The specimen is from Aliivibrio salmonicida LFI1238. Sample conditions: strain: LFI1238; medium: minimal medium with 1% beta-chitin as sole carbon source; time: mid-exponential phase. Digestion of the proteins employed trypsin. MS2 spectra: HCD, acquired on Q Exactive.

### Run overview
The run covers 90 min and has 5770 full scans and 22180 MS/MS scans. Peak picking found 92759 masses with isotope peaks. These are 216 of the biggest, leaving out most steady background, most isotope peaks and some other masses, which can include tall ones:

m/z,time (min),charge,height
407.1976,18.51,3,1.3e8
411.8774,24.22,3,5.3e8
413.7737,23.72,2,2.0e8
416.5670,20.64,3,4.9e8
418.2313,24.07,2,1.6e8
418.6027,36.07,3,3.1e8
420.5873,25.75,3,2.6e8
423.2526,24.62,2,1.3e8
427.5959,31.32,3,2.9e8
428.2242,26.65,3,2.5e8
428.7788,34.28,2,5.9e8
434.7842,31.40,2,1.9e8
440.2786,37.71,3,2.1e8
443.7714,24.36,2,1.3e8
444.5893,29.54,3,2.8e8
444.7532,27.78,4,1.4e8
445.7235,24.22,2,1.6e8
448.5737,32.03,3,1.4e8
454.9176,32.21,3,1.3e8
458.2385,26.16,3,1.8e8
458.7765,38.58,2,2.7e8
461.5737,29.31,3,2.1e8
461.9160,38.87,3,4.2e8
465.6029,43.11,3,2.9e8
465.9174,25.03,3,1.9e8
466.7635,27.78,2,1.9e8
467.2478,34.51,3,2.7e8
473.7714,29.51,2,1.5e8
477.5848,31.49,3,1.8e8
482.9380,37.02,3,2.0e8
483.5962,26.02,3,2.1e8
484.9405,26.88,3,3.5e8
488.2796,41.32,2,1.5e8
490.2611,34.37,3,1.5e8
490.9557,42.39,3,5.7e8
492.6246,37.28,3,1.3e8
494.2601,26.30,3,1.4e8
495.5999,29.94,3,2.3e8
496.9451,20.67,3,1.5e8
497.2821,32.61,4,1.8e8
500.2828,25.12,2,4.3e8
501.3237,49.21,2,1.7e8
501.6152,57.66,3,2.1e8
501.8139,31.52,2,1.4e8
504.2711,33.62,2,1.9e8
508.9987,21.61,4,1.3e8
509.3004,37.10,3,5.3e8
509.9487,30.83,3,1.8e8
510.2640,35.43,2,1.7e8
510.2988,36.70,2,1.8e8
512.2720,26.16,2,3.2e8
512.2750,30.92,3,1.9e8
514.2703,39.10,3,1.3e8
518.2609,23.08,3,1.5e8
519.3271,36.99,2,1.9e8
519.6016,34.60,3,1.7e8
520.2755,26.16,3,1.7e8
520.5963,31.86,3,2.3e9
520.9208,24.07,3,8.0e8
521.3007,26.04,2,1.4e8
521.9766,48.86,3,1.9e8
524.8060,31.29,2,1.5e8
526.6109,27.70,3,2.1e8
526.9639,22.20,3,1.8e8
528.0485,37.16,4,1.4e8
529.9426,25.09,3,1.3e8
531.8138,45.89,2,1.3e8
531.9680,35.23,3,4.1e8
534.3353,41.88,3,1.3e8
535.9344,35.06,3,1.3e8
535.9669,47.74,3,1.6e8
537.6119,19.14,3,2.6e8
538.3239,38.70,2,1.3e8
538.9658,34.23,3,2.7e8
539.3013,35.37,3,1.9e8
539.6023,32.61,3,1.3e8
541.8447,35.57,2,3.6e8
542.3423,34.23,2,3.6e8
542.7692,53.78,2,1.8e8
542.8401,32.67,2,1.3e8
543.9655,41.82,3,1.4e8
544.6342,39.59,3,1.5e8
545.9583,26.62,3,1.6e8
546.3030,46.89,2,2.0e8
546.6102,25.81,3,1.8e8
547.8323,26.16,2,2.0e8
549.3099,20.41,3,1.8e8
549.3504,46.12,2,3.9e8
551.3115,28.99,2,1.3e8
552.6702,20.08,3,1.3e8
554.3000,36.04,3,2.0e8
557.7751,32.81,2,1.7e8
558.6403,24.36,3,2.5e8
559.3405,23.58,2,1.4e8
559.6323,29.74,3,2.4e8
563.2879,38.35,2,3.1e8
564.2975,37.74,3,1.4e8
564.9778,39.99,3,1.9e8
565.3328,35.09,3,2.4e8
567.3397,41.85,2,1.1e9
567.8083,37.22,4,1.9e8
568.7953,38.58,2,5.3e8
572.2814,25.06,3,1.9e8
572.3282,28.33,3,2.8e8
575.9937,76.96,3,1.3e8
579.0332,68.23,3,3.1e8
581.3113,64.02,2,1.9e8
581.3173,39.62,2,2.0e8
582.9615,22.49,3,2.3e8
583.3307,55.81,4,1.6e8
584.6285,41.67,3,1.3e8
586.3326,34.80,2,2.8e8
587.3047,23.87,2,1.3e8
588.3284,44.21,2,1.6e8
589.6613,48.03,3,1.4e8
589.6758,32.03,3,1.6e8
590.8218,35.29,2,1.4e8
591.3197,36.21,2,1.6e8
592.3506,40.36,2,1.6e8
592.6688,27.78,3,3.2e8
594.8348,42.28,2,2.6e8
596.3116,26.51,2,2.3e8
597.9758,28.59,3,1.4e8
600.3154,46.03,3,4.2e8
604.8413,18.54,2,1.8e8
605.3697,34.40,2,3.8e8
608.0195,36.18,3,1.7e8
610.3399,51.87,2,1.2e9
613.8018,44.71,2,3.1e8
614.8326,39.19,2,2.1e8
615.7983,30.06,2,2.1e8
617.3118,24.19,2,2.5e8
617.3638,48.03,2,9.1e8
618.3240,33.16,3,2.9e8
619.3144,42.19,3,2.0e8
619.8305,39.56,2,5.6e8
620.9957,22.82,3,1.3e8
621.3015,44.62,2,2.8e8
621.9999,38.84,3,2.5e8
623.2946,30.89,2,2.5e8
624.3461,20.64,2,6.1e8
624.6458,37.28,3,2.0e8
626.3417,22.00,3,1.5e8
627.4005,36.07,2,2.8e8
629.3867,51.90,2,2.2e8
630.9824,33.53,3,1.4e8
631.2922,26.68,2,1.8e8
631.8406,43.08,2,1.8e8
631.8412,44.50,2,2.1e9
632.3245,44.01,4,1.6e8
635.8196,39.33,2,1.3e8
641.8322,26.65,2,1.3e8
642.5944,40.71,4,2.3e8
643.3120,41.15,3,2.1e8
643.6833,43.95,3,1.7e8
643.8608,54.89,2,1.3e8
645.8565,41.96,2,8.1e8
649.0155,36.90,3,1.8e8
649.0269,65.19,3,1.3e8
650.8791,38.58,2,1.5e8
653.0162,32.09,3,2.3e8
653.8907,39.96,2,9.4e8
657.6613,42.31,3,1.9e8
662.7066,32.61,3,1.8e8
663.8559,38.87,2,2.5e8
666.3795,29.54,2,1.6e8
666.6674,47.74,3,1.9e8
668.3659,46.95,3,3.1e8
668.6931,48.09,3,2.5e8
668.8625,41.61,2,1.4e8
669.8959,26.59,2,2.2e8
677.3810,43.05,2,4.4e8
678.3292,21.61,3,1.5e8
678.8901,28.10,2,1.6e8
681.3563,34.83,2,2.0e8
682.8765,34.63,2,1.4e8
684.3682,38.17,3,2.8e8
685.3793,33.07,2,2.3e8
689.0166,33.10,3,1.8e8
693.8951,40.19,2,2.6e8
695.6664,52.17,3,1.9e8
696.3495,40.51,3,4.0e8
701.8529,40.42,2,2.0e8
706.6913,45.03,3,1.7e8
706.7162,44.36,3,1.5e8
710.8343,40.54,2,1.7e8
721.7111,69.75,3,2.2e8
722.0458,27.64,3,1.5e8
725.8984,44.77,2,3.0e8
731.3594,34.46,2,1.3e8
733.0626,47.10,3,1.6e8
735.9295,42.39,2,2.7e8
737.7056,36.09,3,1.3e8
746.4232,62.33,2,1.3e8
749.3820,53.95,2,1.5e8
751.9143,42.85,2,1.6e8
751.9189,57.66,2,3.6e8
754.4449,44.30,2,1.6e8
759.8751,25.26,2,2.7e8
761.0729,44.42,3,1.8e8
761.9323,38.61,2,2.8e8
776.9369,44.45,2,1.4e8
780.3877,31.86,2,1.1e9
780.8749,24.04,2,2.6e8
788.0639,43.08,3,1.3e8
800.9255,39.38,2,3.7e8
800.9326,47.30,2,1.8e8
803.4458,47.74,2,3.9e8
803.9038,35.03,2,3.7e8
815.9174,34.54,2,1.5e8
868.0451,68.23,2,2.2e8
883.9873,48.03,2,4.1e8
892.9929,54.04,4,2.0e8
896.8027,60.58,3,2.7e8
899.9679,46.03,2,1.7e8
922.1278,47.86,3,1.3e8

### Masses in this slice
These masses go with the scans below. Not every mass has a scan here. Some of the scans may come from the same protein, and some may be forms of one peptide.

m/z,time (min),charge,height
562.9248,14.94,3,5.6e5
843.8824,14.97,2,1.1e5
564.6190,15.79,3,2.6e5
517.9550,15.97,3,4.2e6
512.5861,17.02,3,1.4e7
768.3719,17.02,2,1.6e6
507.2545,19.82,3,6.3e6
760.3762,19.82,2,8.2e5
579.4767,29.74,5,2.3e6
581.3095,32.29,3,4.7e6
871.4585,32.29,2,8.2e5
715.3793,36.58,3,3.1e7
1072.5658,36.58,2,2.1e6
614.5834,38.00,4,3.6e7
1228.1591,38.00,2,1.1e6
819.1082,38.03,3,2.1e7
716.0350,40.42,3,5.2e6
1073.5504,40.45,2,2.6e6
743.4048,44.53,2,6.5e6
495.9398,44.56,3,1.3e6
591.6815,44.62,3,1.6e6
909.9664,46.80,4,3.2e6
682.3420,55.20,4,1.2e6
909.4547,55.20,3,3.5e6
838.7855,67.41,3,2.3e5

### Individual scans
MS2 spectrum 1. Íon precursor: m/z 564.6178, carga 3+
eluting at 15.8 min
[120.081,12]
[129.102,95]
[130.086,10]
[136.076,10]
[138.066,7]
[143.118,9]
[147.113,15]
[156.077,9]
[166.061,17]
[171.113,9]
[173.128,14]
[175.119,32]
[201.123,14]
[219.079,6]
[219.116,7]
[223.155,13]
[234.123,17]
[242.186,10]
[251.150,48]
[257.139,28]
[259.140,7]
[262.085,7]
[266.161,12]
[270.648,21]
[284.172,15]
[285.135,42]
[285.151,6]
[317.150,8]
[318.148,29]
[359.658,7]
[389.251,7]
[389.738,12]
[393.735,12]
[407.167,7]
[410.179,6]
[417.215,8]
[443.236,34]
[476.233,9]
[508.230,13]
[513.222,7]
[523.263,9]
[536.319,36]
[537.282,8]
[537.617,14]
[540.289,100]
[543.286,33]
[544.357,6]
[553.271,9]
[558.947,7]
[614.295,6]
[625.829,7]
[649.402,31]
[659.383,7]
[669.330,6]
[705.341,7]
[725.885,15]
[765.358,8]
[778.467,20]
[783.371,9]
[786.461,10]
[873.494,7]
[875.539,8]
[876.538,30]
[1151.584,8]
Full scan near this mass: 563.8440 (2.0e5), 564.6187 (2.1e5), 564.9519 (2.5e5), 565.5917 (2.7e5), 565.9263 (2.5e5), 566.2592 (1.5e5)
Ion assignments:
ion	m/z
y1	175.119
y3	389.251
y4	536.319
y5	649.402
y6	786.461
y6^2+	393.735
y7	873.494
b6^2+	359.658
b7^2+	410.179
y2-NH3	259.140
y10-NH3	1151.584
b9-H2O^2+	513.222
precursor-CH4SO^3+	543.286
precursor-NH3^3+	558.947
F immonium	120.081
Y immonium	136.076
Candidate sequences:
#1 RYGM[Oxidation]HGTSHLFITR, near certain, 99%
Source protein: Acetate kinase (ackA, B6EI59)
Further peaks fit a co-eluting peptide: VAM[Oxidation]VYGQM[Oxidation]NEPPGNR, charge 3, m/z 565.59; its peaks: b2 171.113, b3 318.148, b4 417.215, y4 443.236, y5 540.289, y6 669.330, b7 765.358, y7 783.371

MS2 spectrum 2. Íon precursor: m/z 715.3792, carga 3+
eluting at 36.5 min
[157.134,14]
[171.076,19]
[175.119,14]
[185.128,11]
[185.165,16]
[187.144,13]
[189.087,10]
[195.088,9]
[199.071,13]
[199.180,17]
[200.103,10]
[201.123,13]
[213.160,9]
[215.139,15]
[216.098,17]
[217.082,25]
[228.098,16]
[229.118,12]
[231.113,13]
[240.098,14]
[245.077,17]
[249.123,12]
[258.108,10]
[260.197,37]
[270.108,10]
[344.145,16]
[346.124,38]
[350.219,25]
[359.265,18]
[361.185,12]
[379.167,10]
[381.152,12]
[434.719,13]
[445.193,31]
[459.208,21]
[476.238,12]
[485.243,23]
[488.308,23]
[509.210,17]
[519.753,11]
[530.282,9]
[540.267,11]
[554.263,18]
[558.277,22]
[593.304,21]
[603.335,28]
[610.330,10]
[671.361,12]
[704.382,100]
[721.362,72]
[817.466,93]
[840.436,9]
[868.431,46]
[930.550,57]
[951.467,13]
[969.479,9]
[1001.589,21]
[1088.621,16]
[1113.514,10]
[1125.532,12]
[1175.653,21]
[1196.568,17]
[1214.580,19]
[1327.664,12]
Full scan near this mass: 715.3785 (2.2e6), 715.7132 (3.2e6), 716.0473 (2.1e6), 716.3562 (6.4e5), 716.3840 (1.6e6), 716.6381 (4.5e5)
Ion assignments:
ion	m/z
y2	260.197
y3	359.265
y4	488.308
y5	603.335
y6	704.382
y7	817.466
y8	930.550
y9	1001.589
y10	1088.621
y11	1175.653
b2	213.160
b3	350.219
b6	593.304
b7	721.362
b7^2+	361.185
b8	868.431
b8^2+	434.719
b9	969.479
b9^2+	485.243
b12	1214.580
b13	1327.664
b9-H2O	951.467
b9-H2O^2+	476.238
b10-H2O^2+	519.753
b11-H2O	1125.532
b12-H2O	1196.568
a2	185.165
a8	840.436
internal AL-CO	157.134
internal TS-H2O	171.076
internal AL	185.128
internal IT-CO	187.144
internal TS	189.087
internal HG	195.088
internal TD-H2O	199.071
internal EV-CO	201.123
internal IT	215.139
internal TD	217.082
internal EV	229.118
internal FT-H2O	231.113
internal EQ-H2O	240.098
internal DE	245.077
internal FT	249.123
internal EQ	258.108
internal DEV	344.145
internal TDE	346.124
internal HGGE	381.152
internal TDEV	445.193
internal ITDE	459.208
Candidate sequences:
#1 IVHGGEQFTSSALITDEVLK, near certain, 99%
Source protein: Acetate kinase (ackA, B6EI59)

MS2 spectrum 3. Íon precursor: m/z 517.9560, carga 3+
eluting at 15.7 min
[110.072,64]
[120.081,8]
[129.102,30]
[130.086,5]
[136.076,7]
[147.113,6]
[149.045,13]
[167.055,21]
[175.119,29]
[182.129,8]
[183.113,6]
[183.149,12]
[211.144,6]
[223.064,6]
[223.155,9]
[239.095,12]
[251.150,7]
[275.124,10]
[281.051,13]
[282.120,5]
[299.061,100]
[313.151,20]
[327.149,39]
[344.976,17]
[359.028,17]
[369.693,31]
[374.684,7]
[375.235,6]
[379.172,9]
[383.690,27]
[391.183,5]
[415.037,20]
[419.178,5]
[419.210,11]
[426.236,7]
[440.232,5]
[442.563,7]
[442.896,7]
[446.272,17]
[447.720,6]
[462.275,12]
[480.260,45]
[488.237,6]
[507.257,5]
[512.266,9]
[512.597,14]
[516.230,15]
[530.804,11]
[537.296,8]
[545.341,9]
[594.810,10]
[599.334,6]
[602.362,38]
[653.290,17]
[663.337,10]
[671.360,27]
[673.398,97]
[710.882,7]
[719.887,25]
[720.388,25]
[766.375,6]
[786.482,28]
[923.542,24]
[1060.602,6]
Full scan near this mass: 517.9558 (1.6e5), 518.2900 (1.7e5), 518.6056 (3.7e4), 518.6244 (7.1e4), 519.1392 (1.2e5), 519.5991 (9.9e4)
Ion assignments:
ion	m/z
y1	175.119
y3	375.235
y4	446.272
y5	545.341
y6	602.362
y7	673.398
y8	786.482
y9	923.542
y9^2+	462.275
y10	1060.602
y10^2+	530.804
y11^2+	599.334
y13^2+	671.360
y14^2+	719.887
y14^3+	480.260
b2	211.144
b7	766.375
b7^2+	383.690
b8^2+	440.232
y14-H2O^2+	710.882
b7-H2O^2+	374.684
a2	183.149
internal HI-CO	223.155
internal HI	251.150
internal HH	275.124
internal GSH	282.120
internal PGSH	379.172
internal GSHH	419.178
internal PGSHH	516.230
internal PGSHHH	653.290
H immonium	110.072
y14^2+ M+1	720.388
Candidate sequences:
#1 LPGSHHHIAGVASLR, near certain, 99%
Source protein: Chemotaxis protein CheV (cheV, B6EQL0)

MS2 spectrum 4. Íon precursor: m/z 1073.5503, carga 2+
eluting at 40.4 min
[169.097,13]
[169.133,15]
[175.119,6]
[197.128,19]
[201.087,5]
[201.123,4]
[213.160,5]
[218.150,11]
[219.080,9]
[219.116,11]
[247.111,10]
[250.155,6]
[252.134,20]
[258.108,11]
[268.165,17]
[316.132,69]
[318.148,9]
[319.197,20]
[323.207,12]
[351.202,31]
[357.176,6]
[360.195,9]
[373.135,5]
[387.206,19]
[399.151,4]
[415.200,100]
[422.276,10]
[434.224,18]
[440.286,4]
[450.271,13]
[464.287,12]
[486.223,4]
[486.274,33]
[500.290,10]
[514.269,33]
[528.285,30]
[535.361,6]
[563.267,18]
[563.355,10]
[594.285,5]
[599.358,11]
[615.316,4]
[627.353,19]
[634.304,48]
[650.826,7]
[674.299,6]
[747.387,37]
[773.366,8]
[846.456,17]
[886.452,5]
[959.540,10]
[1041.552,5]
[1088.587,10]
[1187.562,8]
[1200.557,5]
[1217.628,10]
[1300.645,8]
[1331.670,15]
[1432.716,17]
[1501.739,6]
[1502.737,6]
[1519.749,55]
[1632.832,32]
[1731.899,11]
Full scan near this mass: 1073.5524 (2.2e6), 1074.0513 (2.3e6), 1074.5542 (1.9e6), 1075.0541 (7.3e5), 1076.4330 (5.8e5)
Ion assignments:
ion	m/z
y2	218.150
y3	319.197
y4	434.224
y5	563.267
y6	634.304
y7	747.387
y8	846.456
y9	959.540
y10	1088.587
y11	1217.628
y12	1331.670
y13	1432.716
y14	1519.749
y15	1632.832
y16	1731.899
b2	197.128
b3	268.165
b4	415.200
b5	514.269
b6	627.353
b11	1187.562
b12	1300.645
y2-NH3	201.123
y14-H2O	1501.739
b3-H2O	250.155
b4-CH4SO	351.202
b5-CH4SO	450.271
b6-CH4SO	563.355
a2	169.133
a4	387.206
a5	486.274
a6	599.358
precursor-CH4SO^2+	1041.552
internal PA	169.097
internal AE	201.087
internal VI	213.160
internal AM[Oxidation]	219.080
internal M[Oxidation]V-CO	219.116
internal M[Oxidation]V	247.111
internal PAM[Oxidation]	316.132
internal AM[Oxidation]V	318.148
internal M[Oxidation]VI	360.195
internal NEE	373.135
internal NEEL	486.223
internal PAM[Oxidation]VI	528.285
internal PAM[Oxidation]VIS	615.316
y14-H2O M+1	1502.737
Candidate sequences:
#1 VPAM[Oxidation]VISTNEELVIAEDTAK, near certain, 99%
Source protein: Acetate kinase (ackA, B6EI59)

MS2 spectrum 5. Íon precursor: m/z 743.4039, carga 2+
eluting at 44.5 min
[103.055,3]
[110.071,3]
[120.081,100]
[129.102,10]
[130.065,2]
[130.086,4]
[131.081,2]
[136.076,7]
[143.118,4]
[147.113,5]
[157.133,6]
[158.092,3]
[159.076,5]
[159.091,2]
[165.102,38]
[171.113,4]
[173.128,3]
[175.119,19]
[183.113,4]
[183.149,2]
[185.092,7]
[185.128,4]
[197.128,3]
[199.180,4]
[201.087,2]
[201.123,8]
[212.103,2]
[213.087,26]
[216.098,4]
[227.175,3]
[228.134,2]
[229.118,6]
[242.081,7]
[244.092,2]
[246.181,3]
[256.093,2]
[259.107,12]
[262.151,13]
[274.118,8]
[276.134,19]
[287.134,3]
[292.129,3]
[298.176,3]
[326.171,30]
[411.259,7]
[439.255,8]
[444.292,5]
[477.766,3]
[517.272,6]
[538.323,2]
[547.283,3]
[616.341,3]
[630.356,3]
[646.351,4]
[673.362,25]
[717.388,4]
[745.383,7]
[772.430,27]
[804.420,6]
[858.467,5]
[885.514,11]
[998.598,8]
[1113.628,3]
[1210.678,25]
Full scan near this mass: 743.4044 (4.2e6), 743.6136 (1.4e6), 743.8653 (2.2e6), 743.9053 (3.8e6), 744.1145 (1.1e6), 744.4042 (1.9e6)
Ion assignments:
ion	m/z
y1	175.119
y4	517.272
y5	616.341
y6	673.362
y7	772.430
y8	885.514
y9	998.598
y10	1113.628
y11	1210.678
b2	276.134
y1-NH3	158.092
b2-NH3	259.107
internal PD-CO	185.092
internal LI-CO	199.180
internal DL-CO	201.123
internal PD	213.087
internal QD-CO	216.098
internal LI	227.175
internal VQ	228.134
internal DL	229.118
internal QD	244.092
internal PDL	326.171
internal PDLI	439.255
internal PDLIV	538.323
F immonium	120.081
Candidate sequences:
#1 FQPDLIVGVVQDR, near certain, 99%
Source protein: Chemotaxis protein CheV (cheV, B6EQL0)

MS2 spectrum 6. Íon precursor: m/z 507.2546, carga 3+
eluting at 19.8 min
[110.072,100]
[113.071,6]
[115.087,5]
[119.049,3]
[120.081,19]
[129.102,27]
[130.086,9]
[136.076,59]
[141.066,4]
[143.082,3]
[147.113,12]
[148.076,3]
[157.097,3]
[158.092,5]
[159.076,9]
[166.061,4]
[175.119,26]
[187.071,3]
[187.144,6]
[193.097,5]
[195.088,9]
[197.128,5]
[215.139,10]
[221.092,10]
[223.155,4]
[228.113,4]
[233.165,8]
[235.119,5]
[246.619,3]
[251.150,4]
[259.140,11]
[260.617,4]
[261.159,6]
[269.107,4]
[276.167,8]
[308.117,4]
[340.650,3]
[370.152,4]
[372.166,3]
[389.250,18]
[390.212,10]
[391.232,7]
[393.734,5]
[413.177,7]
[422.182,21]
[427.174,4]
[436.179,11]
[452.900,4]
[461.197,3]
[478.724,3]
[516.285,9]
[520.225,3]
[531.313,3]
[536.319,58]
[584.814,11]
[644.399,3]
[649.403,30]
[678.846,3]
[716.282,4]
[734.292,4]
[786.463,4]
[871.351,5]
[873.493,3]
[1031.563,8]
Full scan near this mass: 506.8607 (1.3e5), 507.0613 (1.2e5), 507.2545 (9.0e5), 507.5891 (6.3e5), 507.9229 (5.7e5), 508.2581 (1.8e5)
Against scan 1, the neutral mass is about 172.09 Da lighter. Recurring here: that scan's y1, y3, y4, y5, y6, y6^2+ and y7.
Ion assignments:
ion	m/z
y1	175.119
y2	276.167
y3	389.250
y4	536.319
y5	649.403
y6	786.463
y6^2+	393.734
y7	873.493
y9	1031.563
y9^2+	516.285
y10^2+	584.814
y10^3+	390.212
y12^2+	678.846
y12^3+	452.900
b2	221.092
b7	734.292
b8	871.351
b8^2+	436.179
y1-NH3	158.092
y2-NH3	259.140
b7-H2O	716.282
b8-H2O^2+	427.174
a2	193.097
internal GT-H2O	141.066
internal GT	159.076
internal IT-CO	187.144
internal HG	195.088
internal IT-H2O	197.128
internal IT	215.139
internal HL-CO	223.155
internal LF-CO	233.165
internal HL	251.150
internal LF	261.159
internal MH	269.107
H immonium	110.072
F immonium	120.081
Y immonium	136.076
Candidate sequences:
#1 YGMHGTSHLFITR, near certain, 99%
Source protein: Acetate kinase (ackA, B6EI59)

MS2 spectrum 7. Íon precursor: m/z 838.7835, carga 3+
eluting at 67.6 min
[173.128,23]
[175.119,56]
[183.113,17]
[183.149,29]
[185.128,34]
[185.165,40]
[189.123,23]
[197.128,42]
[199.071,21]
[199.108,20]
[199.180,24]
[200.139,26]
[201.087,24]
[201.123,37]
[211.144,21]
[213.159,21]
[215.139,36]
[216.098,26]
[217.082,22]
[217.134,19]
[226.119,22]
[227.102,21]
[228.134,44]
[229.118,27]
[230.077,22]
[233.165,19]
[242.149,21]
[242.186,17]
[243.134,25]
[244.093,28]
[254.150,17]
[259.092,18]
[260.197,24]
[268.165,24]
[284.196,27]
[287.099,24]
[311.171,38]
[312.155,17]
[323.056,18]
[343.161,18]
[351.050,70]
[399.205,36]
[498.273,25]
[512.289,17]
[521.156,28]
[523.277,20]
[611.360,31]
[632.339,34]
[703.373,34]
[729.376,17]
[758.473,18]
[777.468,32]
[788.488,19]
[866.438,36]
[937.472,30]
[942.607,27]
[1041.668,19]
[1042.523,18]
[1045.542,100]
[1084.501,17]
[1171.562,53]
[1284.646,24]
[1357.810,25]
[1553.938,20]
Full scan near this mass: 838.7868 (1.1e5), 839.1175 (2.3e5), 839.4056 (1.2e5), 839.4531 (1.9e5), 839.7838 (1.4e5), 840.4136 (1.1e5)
Ion assignments:
ion	m/z
y2	189.123
b2	197.128
b3	268.165
b4	399.205
b5	498.273
b6	611.360
b10	1042.523
b11	1171.562
b12	1284.646
Candidate sequences:
#1 VPAMVISTNEELVIAEDTAKLTGL, very likely, 90%
Source protein: Acetate kinase (ackA, B6EI59)

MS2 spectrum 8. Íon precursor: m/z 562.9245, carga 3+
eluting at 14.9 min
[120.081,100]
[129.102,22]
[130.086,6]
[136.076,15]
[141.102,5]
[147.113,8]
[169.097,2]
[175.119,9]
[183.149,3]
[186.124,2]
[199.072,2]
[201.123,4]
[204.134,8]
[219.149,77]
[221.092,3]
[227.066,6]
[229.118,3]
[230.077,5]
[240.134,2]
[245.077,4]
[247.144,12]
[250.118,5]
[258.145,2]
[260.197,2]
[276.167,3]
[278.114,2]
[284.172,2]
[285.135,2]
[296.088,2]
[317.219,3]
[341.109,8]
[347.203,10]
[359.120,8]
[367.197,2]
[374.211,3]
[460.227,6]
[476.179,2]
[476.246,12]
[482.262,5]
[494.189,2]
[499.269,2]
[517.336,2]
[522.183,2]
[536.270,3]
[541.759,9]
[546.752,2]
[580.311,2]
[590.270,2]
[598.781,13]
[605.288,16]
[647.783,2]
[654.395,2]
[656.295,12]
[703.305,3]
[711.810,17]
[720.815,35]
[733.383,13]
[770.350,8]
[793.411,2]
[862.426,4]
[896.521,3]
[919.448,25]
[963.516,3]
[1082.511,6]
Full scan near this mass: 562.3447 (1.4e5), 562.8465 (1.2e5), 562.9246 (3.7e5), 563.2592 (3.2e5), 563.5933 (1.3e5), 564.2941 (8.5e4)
Ion assignments:
ion	m/z
y1	175.119
y2	276.167
y3	347.203
y4	476.246
y5	605.288
y6	733.383
y6^2+	367.197
y7	862.426
y8	919.448
y8^2+	460.227
y9	1082.511
y9^2+	541.759
y10^2+	598.781
y11^2+	656.295
y12^2+	720.815
y13^2+	770.350
b2	247.144
y10-NH3^2+	590.270
y11-NH3^2+	647.783
y12-H2O^2+	711.810
a2	219.149
internal VE-CO	201.123
internal YG	221.092
internal ED-H2O	227.066
internal VE	229.118
internal DN	230.077
internal EK-H2O	240.134
internal ED	245.077
internal NY-CO	250.118
internal EK	258.145
internal NY	278.114
internal EDN-H2O	341.109
internal EDN	359.120
internal EDNY	522.183
F immonium	120.081
Y immonium	136.076
Candidate sequences:
#1 FVEDNYGEKEEATR, near certain, 99%
Source protein: Acetate kinase (ackA, B6EI59)

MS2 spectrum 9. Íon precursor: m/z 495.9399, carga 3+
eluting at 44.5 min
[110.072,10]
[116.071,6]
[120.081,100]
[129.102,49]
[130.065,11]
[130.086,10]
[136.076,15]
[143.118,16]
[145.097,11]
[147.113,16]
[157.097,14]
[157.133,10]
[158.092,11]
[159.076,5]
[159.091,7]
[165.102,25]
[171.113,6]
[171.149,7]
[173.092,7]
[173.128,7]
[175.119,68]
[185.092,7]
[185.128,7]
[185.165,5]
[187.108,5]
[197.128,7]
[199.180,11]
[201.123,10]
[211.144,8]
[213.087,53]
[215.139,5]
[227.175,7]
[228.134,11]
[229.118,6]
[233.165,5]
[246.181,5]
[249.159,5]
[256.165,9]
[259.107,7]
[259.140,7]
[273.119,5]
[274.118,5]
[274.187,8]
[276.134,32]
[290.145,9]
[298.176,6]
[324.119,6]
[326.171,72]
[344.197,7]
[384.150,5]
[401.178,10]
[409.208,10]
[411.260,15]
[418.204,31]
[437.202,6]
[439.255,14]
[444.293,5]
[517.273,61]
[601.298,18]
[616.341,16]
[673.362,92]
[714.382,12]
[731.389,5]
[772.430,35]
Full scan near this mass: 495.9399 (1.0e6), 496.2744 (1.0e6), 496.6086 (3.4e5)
The same neutral mass as scan 5, in a different charge state and at about the same time. Shared peaks include scan 5's b2, y1, y4, y5, y6 and y7.
Ion assignments:
ion	m/z
y1	175.119
y2	290.145
y3	418.204
y4	517.273
y4^2+	259.140
y5	616.341
y6	673.362
y7	772.430
b2	276.134
b5	601.298
b6	714.382
y1-NH3	158.092
y2-NH3	273.119
y3-NH3	401.178
b2-NH3	259.107
internal VG-CO	129.102
internal VG	157.097
internal PD-CO	185.092
internal LI-CO	199.180
internal DL-CO	201.123
internal PD	213.087
internal LI	227.175
internal VQ	228.134
internal DL	229.118
internal VGV	256.165
internal PDL	326.171
internal PDLI	439.255
F immonium	120.081
Candidate sequences:
#1 FQPDLIVGVVQDR, near certain, 99%
Source protein: Chemotaxis protein CheV (cheV, B6EQL0)

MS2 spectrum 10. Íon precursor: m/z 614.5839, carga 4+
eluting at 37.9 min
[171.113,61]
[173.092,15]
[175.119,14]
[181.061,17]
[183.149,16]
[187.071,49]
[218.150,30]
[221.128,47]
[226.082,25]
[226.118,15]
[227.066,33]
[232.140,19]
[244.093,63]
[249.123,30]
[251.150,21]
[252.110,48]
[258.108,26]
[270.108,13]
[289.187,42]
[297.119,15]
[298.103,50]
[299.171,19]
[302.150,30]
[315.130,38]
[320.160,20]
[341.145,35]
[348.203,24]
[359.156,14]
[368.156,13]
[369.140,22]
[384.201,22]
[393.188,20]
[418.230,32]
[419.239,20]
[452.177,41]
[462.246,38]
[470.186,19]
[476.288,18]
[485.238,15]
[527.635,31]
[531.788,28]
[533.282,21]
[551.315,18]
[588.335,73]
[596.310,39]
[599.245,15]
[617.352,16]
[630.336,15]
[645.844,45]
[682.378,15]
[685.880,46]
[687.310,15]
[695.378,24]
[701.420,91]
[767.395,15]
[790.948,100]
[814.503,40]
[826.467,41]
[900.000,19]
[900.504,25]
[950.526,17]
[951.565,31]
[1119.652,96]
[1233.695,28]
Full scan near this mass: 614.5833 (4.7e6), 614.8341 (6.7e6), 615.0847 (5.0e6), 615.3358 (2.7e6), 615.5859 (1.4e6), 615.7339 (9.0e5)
Ion assignments:
ion	m/z
y2	218.150
y3	289.187
y4	418.230
y6	588.335
y7	701.420
y8	814.503
y9	951.565
y9^2+	476.288
y11	1119.652
y12	1233.695
y12^2+	617.352
y13^2+	685.880
y15^2+	790.948
y15^3+	527.635
y16^2+	826.467
y16^3+	551.315
y17^2+	900.000
y18^2+	950.526
b2	171.113
b3	299.171
b5	485.238
internal AT	173.092
internal DA	187.071
internal TF-CO	221.128
internal QD	244.093
internal TF	249.123
internal LH	251.150
internal HN	252.110
internal DAA	258.108
internal ATF-H2O	302.150
internal QDA	315.130
internal ATF	320.160
internal PLH	348.203
internal DAAT	359.156
internal APLH	419.239
internal PLHN	462.246
internal PLHNPA	630.336
y17^2+ M+1	900.504
Candidate sequences:
#1 GIQDAATFAPLHNPAHIIGIEAAK, near certain, 99%
Source protein: Acetate kinase (ackA, B6EI59)

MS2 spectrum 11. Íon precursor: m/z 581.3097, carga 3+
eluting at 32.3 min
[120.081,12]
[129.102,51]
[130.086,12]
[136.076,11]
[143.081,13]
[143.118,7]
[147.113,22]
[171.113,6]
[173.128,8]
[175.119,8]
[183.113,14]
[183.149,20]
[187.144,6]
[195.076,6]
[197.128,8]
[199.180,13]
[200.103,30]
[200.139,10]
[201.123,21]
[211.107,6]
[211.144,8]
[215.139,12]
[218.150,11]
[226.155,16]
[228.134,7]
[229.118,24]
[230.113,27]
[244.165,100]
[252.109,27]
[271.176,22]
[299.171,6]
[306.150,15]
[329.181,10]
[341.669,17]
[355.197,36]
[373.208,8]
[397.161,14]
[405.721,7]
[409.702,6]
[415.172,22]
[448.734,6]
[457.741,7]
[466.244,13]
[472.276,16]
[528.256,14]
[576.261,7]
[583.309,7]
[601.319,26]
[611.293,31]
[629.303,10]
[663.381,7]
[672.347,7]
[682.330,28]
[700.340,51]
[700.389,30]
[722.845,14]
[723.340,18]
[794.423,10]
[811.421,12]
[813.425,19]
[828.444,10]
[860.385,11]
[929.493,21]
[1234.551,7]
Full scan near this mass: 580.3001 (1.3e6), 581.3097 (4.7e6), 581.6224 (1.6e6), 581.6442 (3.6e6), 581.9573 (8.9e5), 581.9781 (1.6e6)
Ion assignments:
ion	m/z
y1	147.113
y2	244.165
y3	373.208
y4	472.276
y5	601.319
y6	700.389
y7	828.444
y8	929.493
b2	252.109
b3	415.172
b4	528.256
b5	629.303
b6	700.340
b7	813.425
b8^2+	457.741
y1-H2O	129.102
y1-NH3	130.086
y2-H2O	226.155
y3-H2O	355.197
y5-H2O	583.309
y7-NH3	811.421
y7-H2O^2+	405.721
y14-NH3^2+	794.423
b3-H2O	397.161
b5-H2O	611.293
b5-H2O^2+	306.150
b6-H2O	682.330
b6-H2O^2+	341.669
b8-H2O^2+	448.734
a6	672.347
internal LT-CO	187.144
internal LT-H2O	197.128
internal QV-CO	200.139
internal VE-CO	201.123
internal VE-H2O	211.107
internal LT	215.139
internal QV	228.134
internal VE	229.118
internal TQ	230.113
internal TQV	329.181
Y immonium	136.076
Candidate sequences:
#1 HNYLTAITQVEVEPK, near certain, 99%
Source protein: Chemotaxis protein CheV (cheV, B6EQL0)
Further peaks fit a co-eluting peptide: AAGVPLSTWHFGGDEAK, charge 3, m/z 581.62; its peaks: b2 143.081, b3 200.103, y2 218.150, b4 299.171, y6 576.261, y8 860.385, y11 1234.551

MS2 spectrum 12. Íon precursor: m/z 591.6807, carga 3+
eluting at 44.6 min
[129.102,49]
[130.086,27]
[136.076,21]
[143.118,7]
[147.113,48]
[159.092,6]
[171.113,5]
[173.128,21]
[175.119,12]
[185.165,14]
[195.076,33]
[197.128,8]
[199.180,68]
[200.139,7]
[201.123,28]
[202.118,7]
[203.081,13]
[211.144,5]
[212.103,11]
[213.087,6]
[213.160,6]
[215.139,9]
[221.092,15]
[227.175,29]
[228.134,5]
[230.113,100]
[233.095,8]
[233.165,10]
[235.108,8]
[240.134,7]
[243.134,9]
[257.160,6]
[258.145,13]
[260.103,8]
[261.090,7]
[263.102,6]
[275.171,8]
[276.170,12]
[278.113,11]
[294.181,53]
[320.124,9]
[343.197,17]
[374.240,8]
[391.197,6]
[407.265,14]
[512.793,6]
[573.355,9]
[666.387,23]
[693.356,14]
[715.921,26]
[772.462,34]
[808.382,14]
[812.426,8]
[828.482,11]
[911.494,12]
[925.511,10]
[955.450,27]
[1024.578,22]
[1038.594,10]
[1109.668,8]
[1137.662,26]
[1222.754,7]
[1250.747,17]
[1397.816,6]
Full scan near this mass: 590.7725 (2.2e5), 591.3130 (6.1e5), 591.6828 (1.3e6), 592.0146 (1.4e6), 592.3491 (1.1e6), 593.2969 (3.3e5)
Ion assignments:
ion	m/z
y1	147.113
y2	294.181
y3	407.265
y9^2+	573.355
y11^2+	666.387
y12^2+	715.921
y13^2+	772.462
b2	230.113
b3	343.197
y1-H2O	129.102
y1-NH3	130.086
y2-H2O	276.170
b2-H2O	212.103
b2-NH3	213.087
a2	202.118
Candidate sequences:
#1 TQLVGENRLELLLFK, near certain, 99%
Source protein: Chemotaxis protein CheV (cheV, B6EQL0)
Further peaks fit a co-eluting peptide: LLFDGFDVQK, charge 2, m/z 591.31; its peaks: b2 227.175, y2 275.171, y3 374.240, b6 693.356, b7 808.382, y8 955.450

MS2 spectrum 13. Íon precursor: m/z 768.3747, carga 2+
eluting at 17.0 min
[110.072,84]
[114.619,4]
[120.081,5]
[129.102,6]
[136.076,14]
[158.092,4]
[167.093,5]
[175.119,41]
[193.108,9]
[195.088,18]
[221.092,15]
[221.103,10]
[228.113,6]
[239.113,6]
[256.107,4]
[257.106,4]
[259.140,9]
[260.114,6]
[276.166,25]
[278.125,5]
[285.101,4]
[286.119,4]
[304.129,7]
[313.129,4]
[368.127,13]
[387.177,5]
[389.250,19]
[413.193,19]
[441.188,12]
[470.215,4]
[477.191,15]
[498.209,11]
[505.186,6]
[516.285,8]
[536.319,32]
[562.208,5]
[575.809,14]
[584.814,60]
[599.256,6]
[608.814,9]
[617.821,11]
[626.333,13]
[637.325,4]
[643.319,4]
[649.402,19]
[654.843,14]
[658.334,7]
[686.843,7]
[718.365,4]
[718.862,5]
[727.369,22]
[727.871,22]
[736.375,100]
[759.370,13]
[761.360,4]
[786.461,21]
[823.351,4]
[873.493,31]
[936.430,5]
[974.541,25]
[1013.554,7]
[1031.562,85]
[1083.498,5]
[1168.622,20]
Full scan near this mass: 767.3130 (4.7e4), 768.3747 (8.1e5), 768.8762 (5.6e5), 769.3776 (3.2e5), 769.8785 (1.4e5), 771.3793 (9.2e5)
Relative to scan 6, this peptide measures about 15.99 Da heavier. Shared peaks include that scan's y3, y4, y5, y6, y7, y9, y9^2+ and y10^2+. Moved by the same mass, divided by the ion's charge: scan 6's y12^2+ to 686.843.
Ion assignments:
ion	m/z
y1	175.119
y2	276.166
y3	389.250
y4	536.319
y5	649.402
y6	786.461
y7	873.493
y8	974.541
y9	1031.562
y9^2+	516.285
y10	1168.622
y10^2+	584.814
y11^2+	658.334
y12^2+	686.843
b2	221.092
b3	368.127
b4	505.186
b5	562.208
y1-NH3	158.092
y2-NH3	259.140
y9-H2O	1013.554
y10-H2O^2+	575.809
y11-CH4SO^2+	626.333
y12-CH4SO^2+	654.843
b3-CH4SO	304.129
b4-CH4SO	441.188
b5-CH4SO	498.209
b6-CH4SO	599.256
b8-CH4SO	823.351
b9-CH4SO	936.430
b10-CH4SO	1083.498
a4	477.191
precursor-CH4SO^2+	736.375
precursor-H2O^2+	759.370
internal HG-CO	167.093
internal HG	195.088
internal M[Oxidation]H-CO	257.106
internal M[Oxidation]H	285.101
H immonium	110.072
F immonium	120.081
Y immonium	136.076
Candidate sequences:
#1 YGM[Oxidation]HGTSHLFITR, near certain, 99%
Source protein: Acetate kinase (ackA, B6EI59)

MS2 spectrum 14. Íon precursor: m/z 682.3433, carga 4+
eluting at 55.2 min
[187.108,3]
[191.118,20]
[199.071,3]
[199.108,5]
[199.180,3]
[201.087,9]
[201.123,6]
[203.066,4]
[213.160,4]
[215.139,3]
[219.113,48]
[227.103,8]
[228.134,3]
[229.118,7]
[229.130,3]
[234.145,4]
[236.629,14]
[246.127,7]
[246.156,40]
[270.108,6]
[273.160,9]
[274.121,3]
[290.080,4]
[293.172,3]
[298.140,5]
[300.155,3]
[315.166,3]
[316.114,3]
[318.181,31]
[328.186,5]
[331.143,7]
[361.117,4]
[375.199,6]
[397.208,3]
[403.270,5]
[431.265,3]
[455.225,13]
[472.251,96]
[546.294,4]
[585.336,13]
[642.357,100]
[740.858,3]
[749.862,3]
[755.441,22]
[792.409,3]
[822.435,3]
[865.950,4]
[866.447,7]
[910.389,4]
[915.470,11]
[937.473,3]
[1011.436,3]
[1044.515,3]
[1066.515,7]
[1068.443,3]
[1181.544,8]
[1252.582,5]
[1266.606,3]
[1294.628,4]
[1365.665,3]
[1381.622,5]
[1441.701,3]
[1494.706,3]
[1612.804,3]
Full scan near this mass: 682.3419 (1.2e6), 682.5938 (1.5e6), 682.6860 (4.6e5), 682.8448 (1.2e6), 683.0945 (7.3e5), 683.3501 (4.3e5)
Ion assignments:
ion	m/z
y2	246.156
y3	375.199
y4	472.251
y4^2+	236.629
y5	585.336
y5^2+	293.172
y6	642.357
y7	755.441
y8	915.470
y9	1044.515
b2	219.113
b3	318.181
b4	431.265
b5	546.294
b14	1441.701
b15^2+	749.862
y2-NH3	229.130
y4-NH3	455.225
b15-H2O^2+	740.858
a2	191.118
a4	403.270
internal PE-CO	199.108
internal AE	201.087
internal ID-CO	201.123
internal VI	213.160
internal LT	215.139
internal PE	227.103
internal ID	229.118
internal C[Carbamidomethyl]L-CO	246.127
internal C[Carbamidomethyl]L	274.121
internal EC[Carbamidomethyl]	290.080
internal PEA	298.140
internal IDA	300.155
internal DAE	316.114
internal VID	328.186
internal C[Carbamidomethyl]LG	331.143
internal AEC[Carbamidomethyl]	361.117
internal GLPE	397.208
Candidate sequences:
#1 FAVIDAESGAEHLTGLAEC[Carbamidomethyl]LGLPEAR, near certain, 99%
Source protein: Acetate kinase (ackA, B6EI59)

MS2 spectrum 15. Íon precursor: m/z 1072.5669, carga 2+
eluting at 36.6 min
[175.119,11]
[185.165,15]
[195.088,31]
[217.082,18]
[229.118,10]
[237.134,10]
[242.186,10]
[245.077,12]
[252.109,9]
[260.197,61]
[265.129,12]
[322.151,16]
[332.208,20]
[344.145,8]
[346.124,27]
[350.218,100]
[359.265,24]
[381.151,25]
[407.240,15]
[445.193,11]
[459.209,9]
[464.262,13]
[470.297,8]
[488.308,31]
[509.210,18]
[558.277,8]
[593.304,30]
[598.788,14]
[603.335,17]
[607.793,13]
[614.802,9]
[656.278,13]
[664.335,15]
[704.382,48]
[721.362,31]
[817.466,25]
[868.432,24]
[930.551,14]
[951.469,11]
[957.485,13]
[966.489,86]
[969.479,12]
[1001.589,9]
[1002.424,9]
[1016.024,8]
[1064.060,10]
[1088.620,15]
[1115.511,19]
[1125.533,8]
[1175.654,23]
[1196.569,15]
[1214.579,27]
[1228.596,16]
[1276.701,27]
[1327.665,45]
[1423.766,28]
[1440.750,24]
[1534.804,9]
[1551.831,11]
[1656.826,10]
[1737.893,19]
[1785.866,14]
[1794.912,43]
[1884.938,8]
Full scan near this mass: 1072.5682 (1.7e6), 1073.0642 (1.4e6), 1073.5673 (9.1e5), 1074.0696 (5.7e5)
Same neutral mass as scan 2, in a different charge state and at about the same time. Shared peaks include scan 2's y4, y5, y6, y7, y8, y9, y10 and y11.
Ion assignments:
ion	m/z
y2	260.197
y3	359.265
y4	488.308
y5	603.335
y6	704.382
y7	817.466
y8	930.551
y9	1001.589
y10	1088.620
y11	1175.654
y12	1276.701
y13	1423.766
y14	1551.831
y16	1737.893
y17	1794.912
y18^2+	966.489
y19^2+	1016.024
b3	350.218
b4	407.240
b5	464.262
b6	593.304
b7	721.362
b8	868.432
b9	969.479
b12	1214.579
b12^2+	607.793
b13	1327.665
b13^2+	664.335
b14	1440.750
b16	1656.826
b17	1785.866
b18	1884.938
y2-H2O	242.186
y4-H2O	470.297
y14-NH3	1534.804
y18-H2O^2+	957.485
b3-H2O	332.208
b9-H2O	951.469
b11-H2O	1125.533
b12-H2O	1196.569
b12-H2O^2+	598.788
a2	185.165
precursor-NH3^2+	1064.060
internal HG	195.088
internal TD	217.082
internal EV	229.118
internal VH	237.134
internal DE	245.077
internal HGG	252.109
internal DEV	344.145
internal TDE	346.124
internal HGGE	381.151
internal TDEV	445.193
internal ITDE	459.209
Candidate sequences:
#1 IVHGGEQFTSSALITDEVLK, near certain, 99%
Source protein: Acetate kinase (ackA, B6EI59)

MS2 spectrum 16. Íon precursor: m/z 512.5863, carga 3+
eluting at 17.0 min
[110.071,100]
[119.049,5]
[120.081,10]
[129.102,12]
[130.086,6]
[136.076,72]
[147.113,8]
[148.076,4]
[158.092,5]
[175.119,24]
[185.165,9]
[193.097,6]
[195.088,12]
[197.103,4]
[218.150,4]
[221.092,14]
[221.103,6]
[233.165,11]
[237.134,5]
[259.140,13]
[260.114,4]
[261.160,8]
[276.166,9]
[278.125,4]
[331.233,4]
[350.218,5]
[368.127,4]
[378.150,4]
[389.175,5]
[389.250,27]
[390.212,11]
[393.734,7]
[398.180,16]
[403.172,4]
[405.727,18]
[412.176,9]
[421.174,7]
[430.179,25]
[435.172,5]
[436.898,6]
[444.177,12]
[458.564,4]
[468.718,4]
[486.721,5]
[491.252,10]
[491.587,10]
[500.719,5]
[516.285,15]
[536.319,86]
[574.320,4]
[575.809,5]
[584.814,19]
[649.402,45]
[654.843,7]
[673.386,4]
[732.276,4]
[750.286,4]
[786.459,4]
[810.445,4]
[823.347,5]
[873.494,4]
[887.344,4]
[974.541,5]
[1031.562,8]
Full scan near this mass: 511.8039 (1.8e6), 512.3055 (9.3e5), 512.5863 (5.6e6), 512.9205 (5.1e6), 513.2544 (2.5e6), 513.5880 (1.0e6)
Same neutral mass as scan 13, at another charge and at about the same time. Shared peaks include scan 13's y4, y5, y6, y7, y8, y9, y9^2+ and y10^2+.
Ion assignments:
ion	m/z
y1	175.119
y2	276.166
y3	389.250
y4	536.319
y5	649.402
y6	786.459
y6^2+	393.734
y7	873.494
y8	974.541
y9	1031.562
y9^2+	516.285
y10^2+	584.814
y10^3+	390.212
b2	221.092
b3	368.127
b7	750.286
b8	887.344
b8^2+	444.177
b9^2+	500.719
y1-NH3	158.092
y2-NH3	259.140
y10-H2O^2+	575.809
b7-H2O	732.276
b8-CH4SO	823.347
b8-H2O^2+	435.172
a2	193.097
precursor-CH4SO^3+	491.252
internal HG	195.088
internal LF-CO	233.165
internal LF	261.160
H immonium	110.071
F immonium	120.081
Y immonium	136.076
precursor-CH4SO^3+ M+1	491.587
Candidate sequences:
#1 YGM[Oxidation]HGTSHLFITR, near certain, 99%
Source protein: Acetate kinase (ackA, B6EI59)
Further peaks fit a co-eluting peptide: LVHVQDIAK, charge 2, m/z 511.80; its peaks: y1 147.113, y2 218.150, y3 331.233, b3 350.218, y5 574.320, y6 673.386, y7 810.445

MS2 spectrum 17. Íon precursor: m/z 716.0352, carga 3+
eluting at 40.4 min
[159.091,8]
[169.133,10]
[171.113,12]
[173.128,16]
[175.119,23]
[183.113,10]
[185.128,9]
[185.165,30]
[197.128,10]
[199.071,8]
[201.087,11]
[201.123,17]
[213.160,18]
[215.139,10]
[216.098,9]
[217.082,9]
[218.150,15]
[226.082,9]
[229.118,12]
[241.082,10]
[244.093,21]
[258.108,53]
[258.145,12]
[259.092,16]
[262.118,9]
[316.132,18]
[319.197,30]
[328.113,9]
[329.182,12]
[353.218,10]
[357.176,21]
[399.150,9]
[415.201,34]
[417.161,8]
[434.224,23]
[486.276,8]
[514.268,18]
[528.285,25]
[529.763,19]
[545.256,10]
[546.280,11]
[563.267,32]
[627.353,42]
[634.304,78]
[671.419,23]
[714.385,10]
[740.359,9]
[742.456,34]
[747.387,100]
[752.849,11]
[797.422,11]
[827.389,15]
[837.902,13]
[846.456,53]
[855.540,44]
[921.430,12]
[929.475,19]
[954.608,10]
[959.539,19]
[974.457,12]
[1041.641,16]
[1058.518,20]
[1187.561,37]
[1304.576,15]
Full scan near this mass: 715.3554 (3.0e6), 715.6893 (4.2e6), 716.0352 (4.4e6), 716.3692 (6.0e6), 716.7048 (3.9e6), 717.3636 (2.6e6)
Same neutral mass as scan 4, in a different charge state and at about the same time. Shared peaks include scan 4's y2, y3, y4, y5, y6, y7, y8 and y9.
Ion assignments:
ion	m/z
y2	218.150
y3	319.197
y4	434.224
y5	563.267
y6	634.304
y7	747.387
y8	846.456
y9	959.539
b2	197.128
b4	415.201
b5	514.268
b6	627.353
b7	714.385
b9	929.475
b10	1058.518
b11	1187.561
y2-NH3	201.123
y5-H2O	545.256
b8-H2O	797.422
a2	169.133
a5	486.276
internal IA	185.128
internal VI-CO	185.165
internal DT-H2O	199.071
internal AE	201.087
internal VI	213.160
internal TN	216.098
internal DT	217.082
internal NE-H2O	226.082
internal EE-H2O	241.082
internal NE	244.093
internal EE	259.092
internal PAM[Oxidation]	316.132
internal AEDT	417.161
internal PAM[Oxidation]VI	528.285
Candidate sequences:
#1 VPAM[Oxidation]VISTNEELVIAEDTAK, near certain, 98%
Source protein: Acetate kinase (ackA, B6EI59)
Further peaks fit a co-eluting peptide: FGGESVLAGNIIVR, charge 2, m/z 716.40; its peaks: y1 175.119, b3 262.118, y6 671.419, y7 742.456, y8 855.540, y9 954.608, y10 1041.641

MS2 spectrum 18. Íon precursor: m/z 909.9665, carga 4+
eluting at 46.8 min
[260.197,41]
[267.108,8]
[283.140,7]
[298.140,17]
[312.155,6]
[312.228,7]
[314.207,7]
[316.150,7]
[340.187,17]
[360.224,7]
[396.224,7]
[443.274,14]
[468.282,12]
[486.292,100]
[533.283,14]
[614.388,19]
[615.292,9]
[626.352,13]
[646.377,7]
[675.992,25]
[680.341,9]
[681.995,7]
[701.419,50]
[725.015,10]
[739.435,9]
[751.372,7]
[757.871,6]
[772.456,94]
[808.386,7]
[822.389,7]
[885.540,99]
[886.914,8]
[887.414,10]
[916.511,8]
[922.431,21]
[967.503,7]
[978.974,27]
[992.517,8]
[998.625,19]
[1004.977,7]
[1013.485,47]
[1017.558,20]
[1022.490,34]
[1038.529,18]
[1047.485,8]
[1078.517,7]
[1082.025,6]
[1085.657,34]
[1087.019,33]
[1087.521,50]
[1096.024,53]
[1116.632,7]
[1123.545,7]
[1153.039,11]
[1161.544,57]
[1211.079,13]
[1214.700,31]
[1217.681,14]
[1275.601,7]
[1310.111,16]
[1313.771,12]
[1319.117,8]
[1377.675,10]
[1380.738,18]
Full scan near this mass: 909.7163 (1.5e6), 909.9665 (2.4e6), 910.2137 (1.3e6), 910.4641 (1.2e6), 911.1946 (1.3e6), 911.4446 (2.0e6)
Ion assignments:
ion	m/z
y2	260.197
y4	486.292
y5	614.388
y6	701.419
y7	772.456
y8	885.540
y8^2+	443.274
y9	998.625
y10	1085.657
y11	1214.700
y12	1313.771
b6	680.341
b7	751.372
b9	992.517
b14	1377.675
b15^2+	757.871
b16^2+	822.389
b17^2+	886.914
b18^2+	922.431
b18^3+	615.292
b19^2+	978.974
b20^2+	1022.490
b20^3+	681.995
b21^2+	1096.024
b22^2+	1161.544
b23^2+	1211.079
b24^2+	1275.601
b25^2+	1319.117
y4-H2O	468.282
b4-H2O	396.224
b5-H2O	533.283
b20-H2O^2+	1013.485
b21-H2O^2+	1087.019
b21-NH3^2+	1087.521
b22-NH3^2+	1153.039
b25-H2O^2+	1310.111
internal HE	267.108
internal VES-H2O	298.140
internal SIL	314.207
internal VES	316.150
internal PEL	340.187
b17^2+ M+1	887.414
Candidate sequences:
#1 LDGKHEAQLGEGAAHEEALSFMVESILASKPELK picked at isotope +2, near certain, 99%
Source protein: Acetate kinase (ackA, B6EI59)

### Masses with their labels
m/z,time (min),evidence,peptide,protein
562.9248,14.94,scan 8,FVEDNYGEKEEATR,ackA
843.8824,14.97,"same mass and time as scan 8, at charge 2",FVEDNYGEKEEATR,ackA
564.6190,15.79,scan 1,RYGM[Oxidation]HGTSHLFITR,ackA
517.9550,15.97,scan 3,LPGSHHHIAGVASLR,cheV
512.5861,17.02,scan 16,YGM[Oxidation]HGTSHLFITR,ackA
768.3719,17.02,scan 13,YGM[Oxidation]HGTSHLFITR,ackA
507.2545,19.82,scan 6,YGMHGTSHLFITR,ackA
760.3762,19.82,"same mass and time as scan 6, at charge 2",YGMHGTSHLFITR,ackA
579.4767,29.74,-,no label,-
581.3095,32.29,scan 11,HNYLTAITQVEVEPK,cheV
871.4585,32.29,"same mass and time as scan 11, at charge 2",HNYLTAITQVEVEPK,cheV
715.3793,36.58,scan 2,IVHGGEQFTSSALITDEVLK,ackA
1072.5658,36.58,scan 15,IVHGGEQFTSSALITDEVLK,ackA
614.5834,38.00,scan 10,GIQDAATFAPLHNPAHIIGIEAAK,ackA
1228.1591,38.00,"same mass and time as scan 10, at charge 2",GIQDAATFAPLHNPAHIIGIEAAK,ackA
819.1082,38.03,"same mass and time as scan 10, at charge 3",GIQDAATFAPLHNPAHIIGIEAAK,ackA
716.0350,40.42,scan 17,VPAM[Oxidation]VISTNEELVIAEDTAK,ackA
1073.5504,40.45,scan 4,VPAM[Oxidation]VISTNEELVIAEDTAK,ackA
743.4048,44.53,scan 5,FQPDLIVGVVQDR,cheV
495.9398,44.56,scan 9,FQPDLIVGVVQDR,cheV
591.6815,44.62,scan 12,TQLVGENRLELLLFK,cheV
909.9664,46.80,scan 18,LDGKHEAQLGEGAAHEEALSFMVESILASKPELK picked at isotope +2,ackA
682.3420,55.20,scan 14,FAVIDAESGAEHLTGLAEC[Carbamidomethyl]LGLPEAR,ackA
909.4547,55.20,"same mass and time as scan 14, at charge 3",FAVIDAESGAEHLTGLAEC[Carbamidomethyl]LGLPEAR,ackA
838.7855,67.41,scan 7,VPAMVISTNEELVIAEDTAKLTGL,ackA

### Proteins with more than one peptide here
- Scans 1, 2, 4, 6, 7, 8, 10, 13, 14, 15, 16, 17 and 18: 9 peptides of Acetate kinase (ackA, B6EI59). These scans cover residues 17-42, 47-80, 90-133, 174-187, 284-297 and 375-398 of its 398 residues.
- Scans 3, 5, 9, 11 and 12: 4 peptides of Chemotaxis protein CheV (cheV, B6EQL0). These scans cover residues 12-26, 52-66, 130-144 and 296-308 of its 313 residues.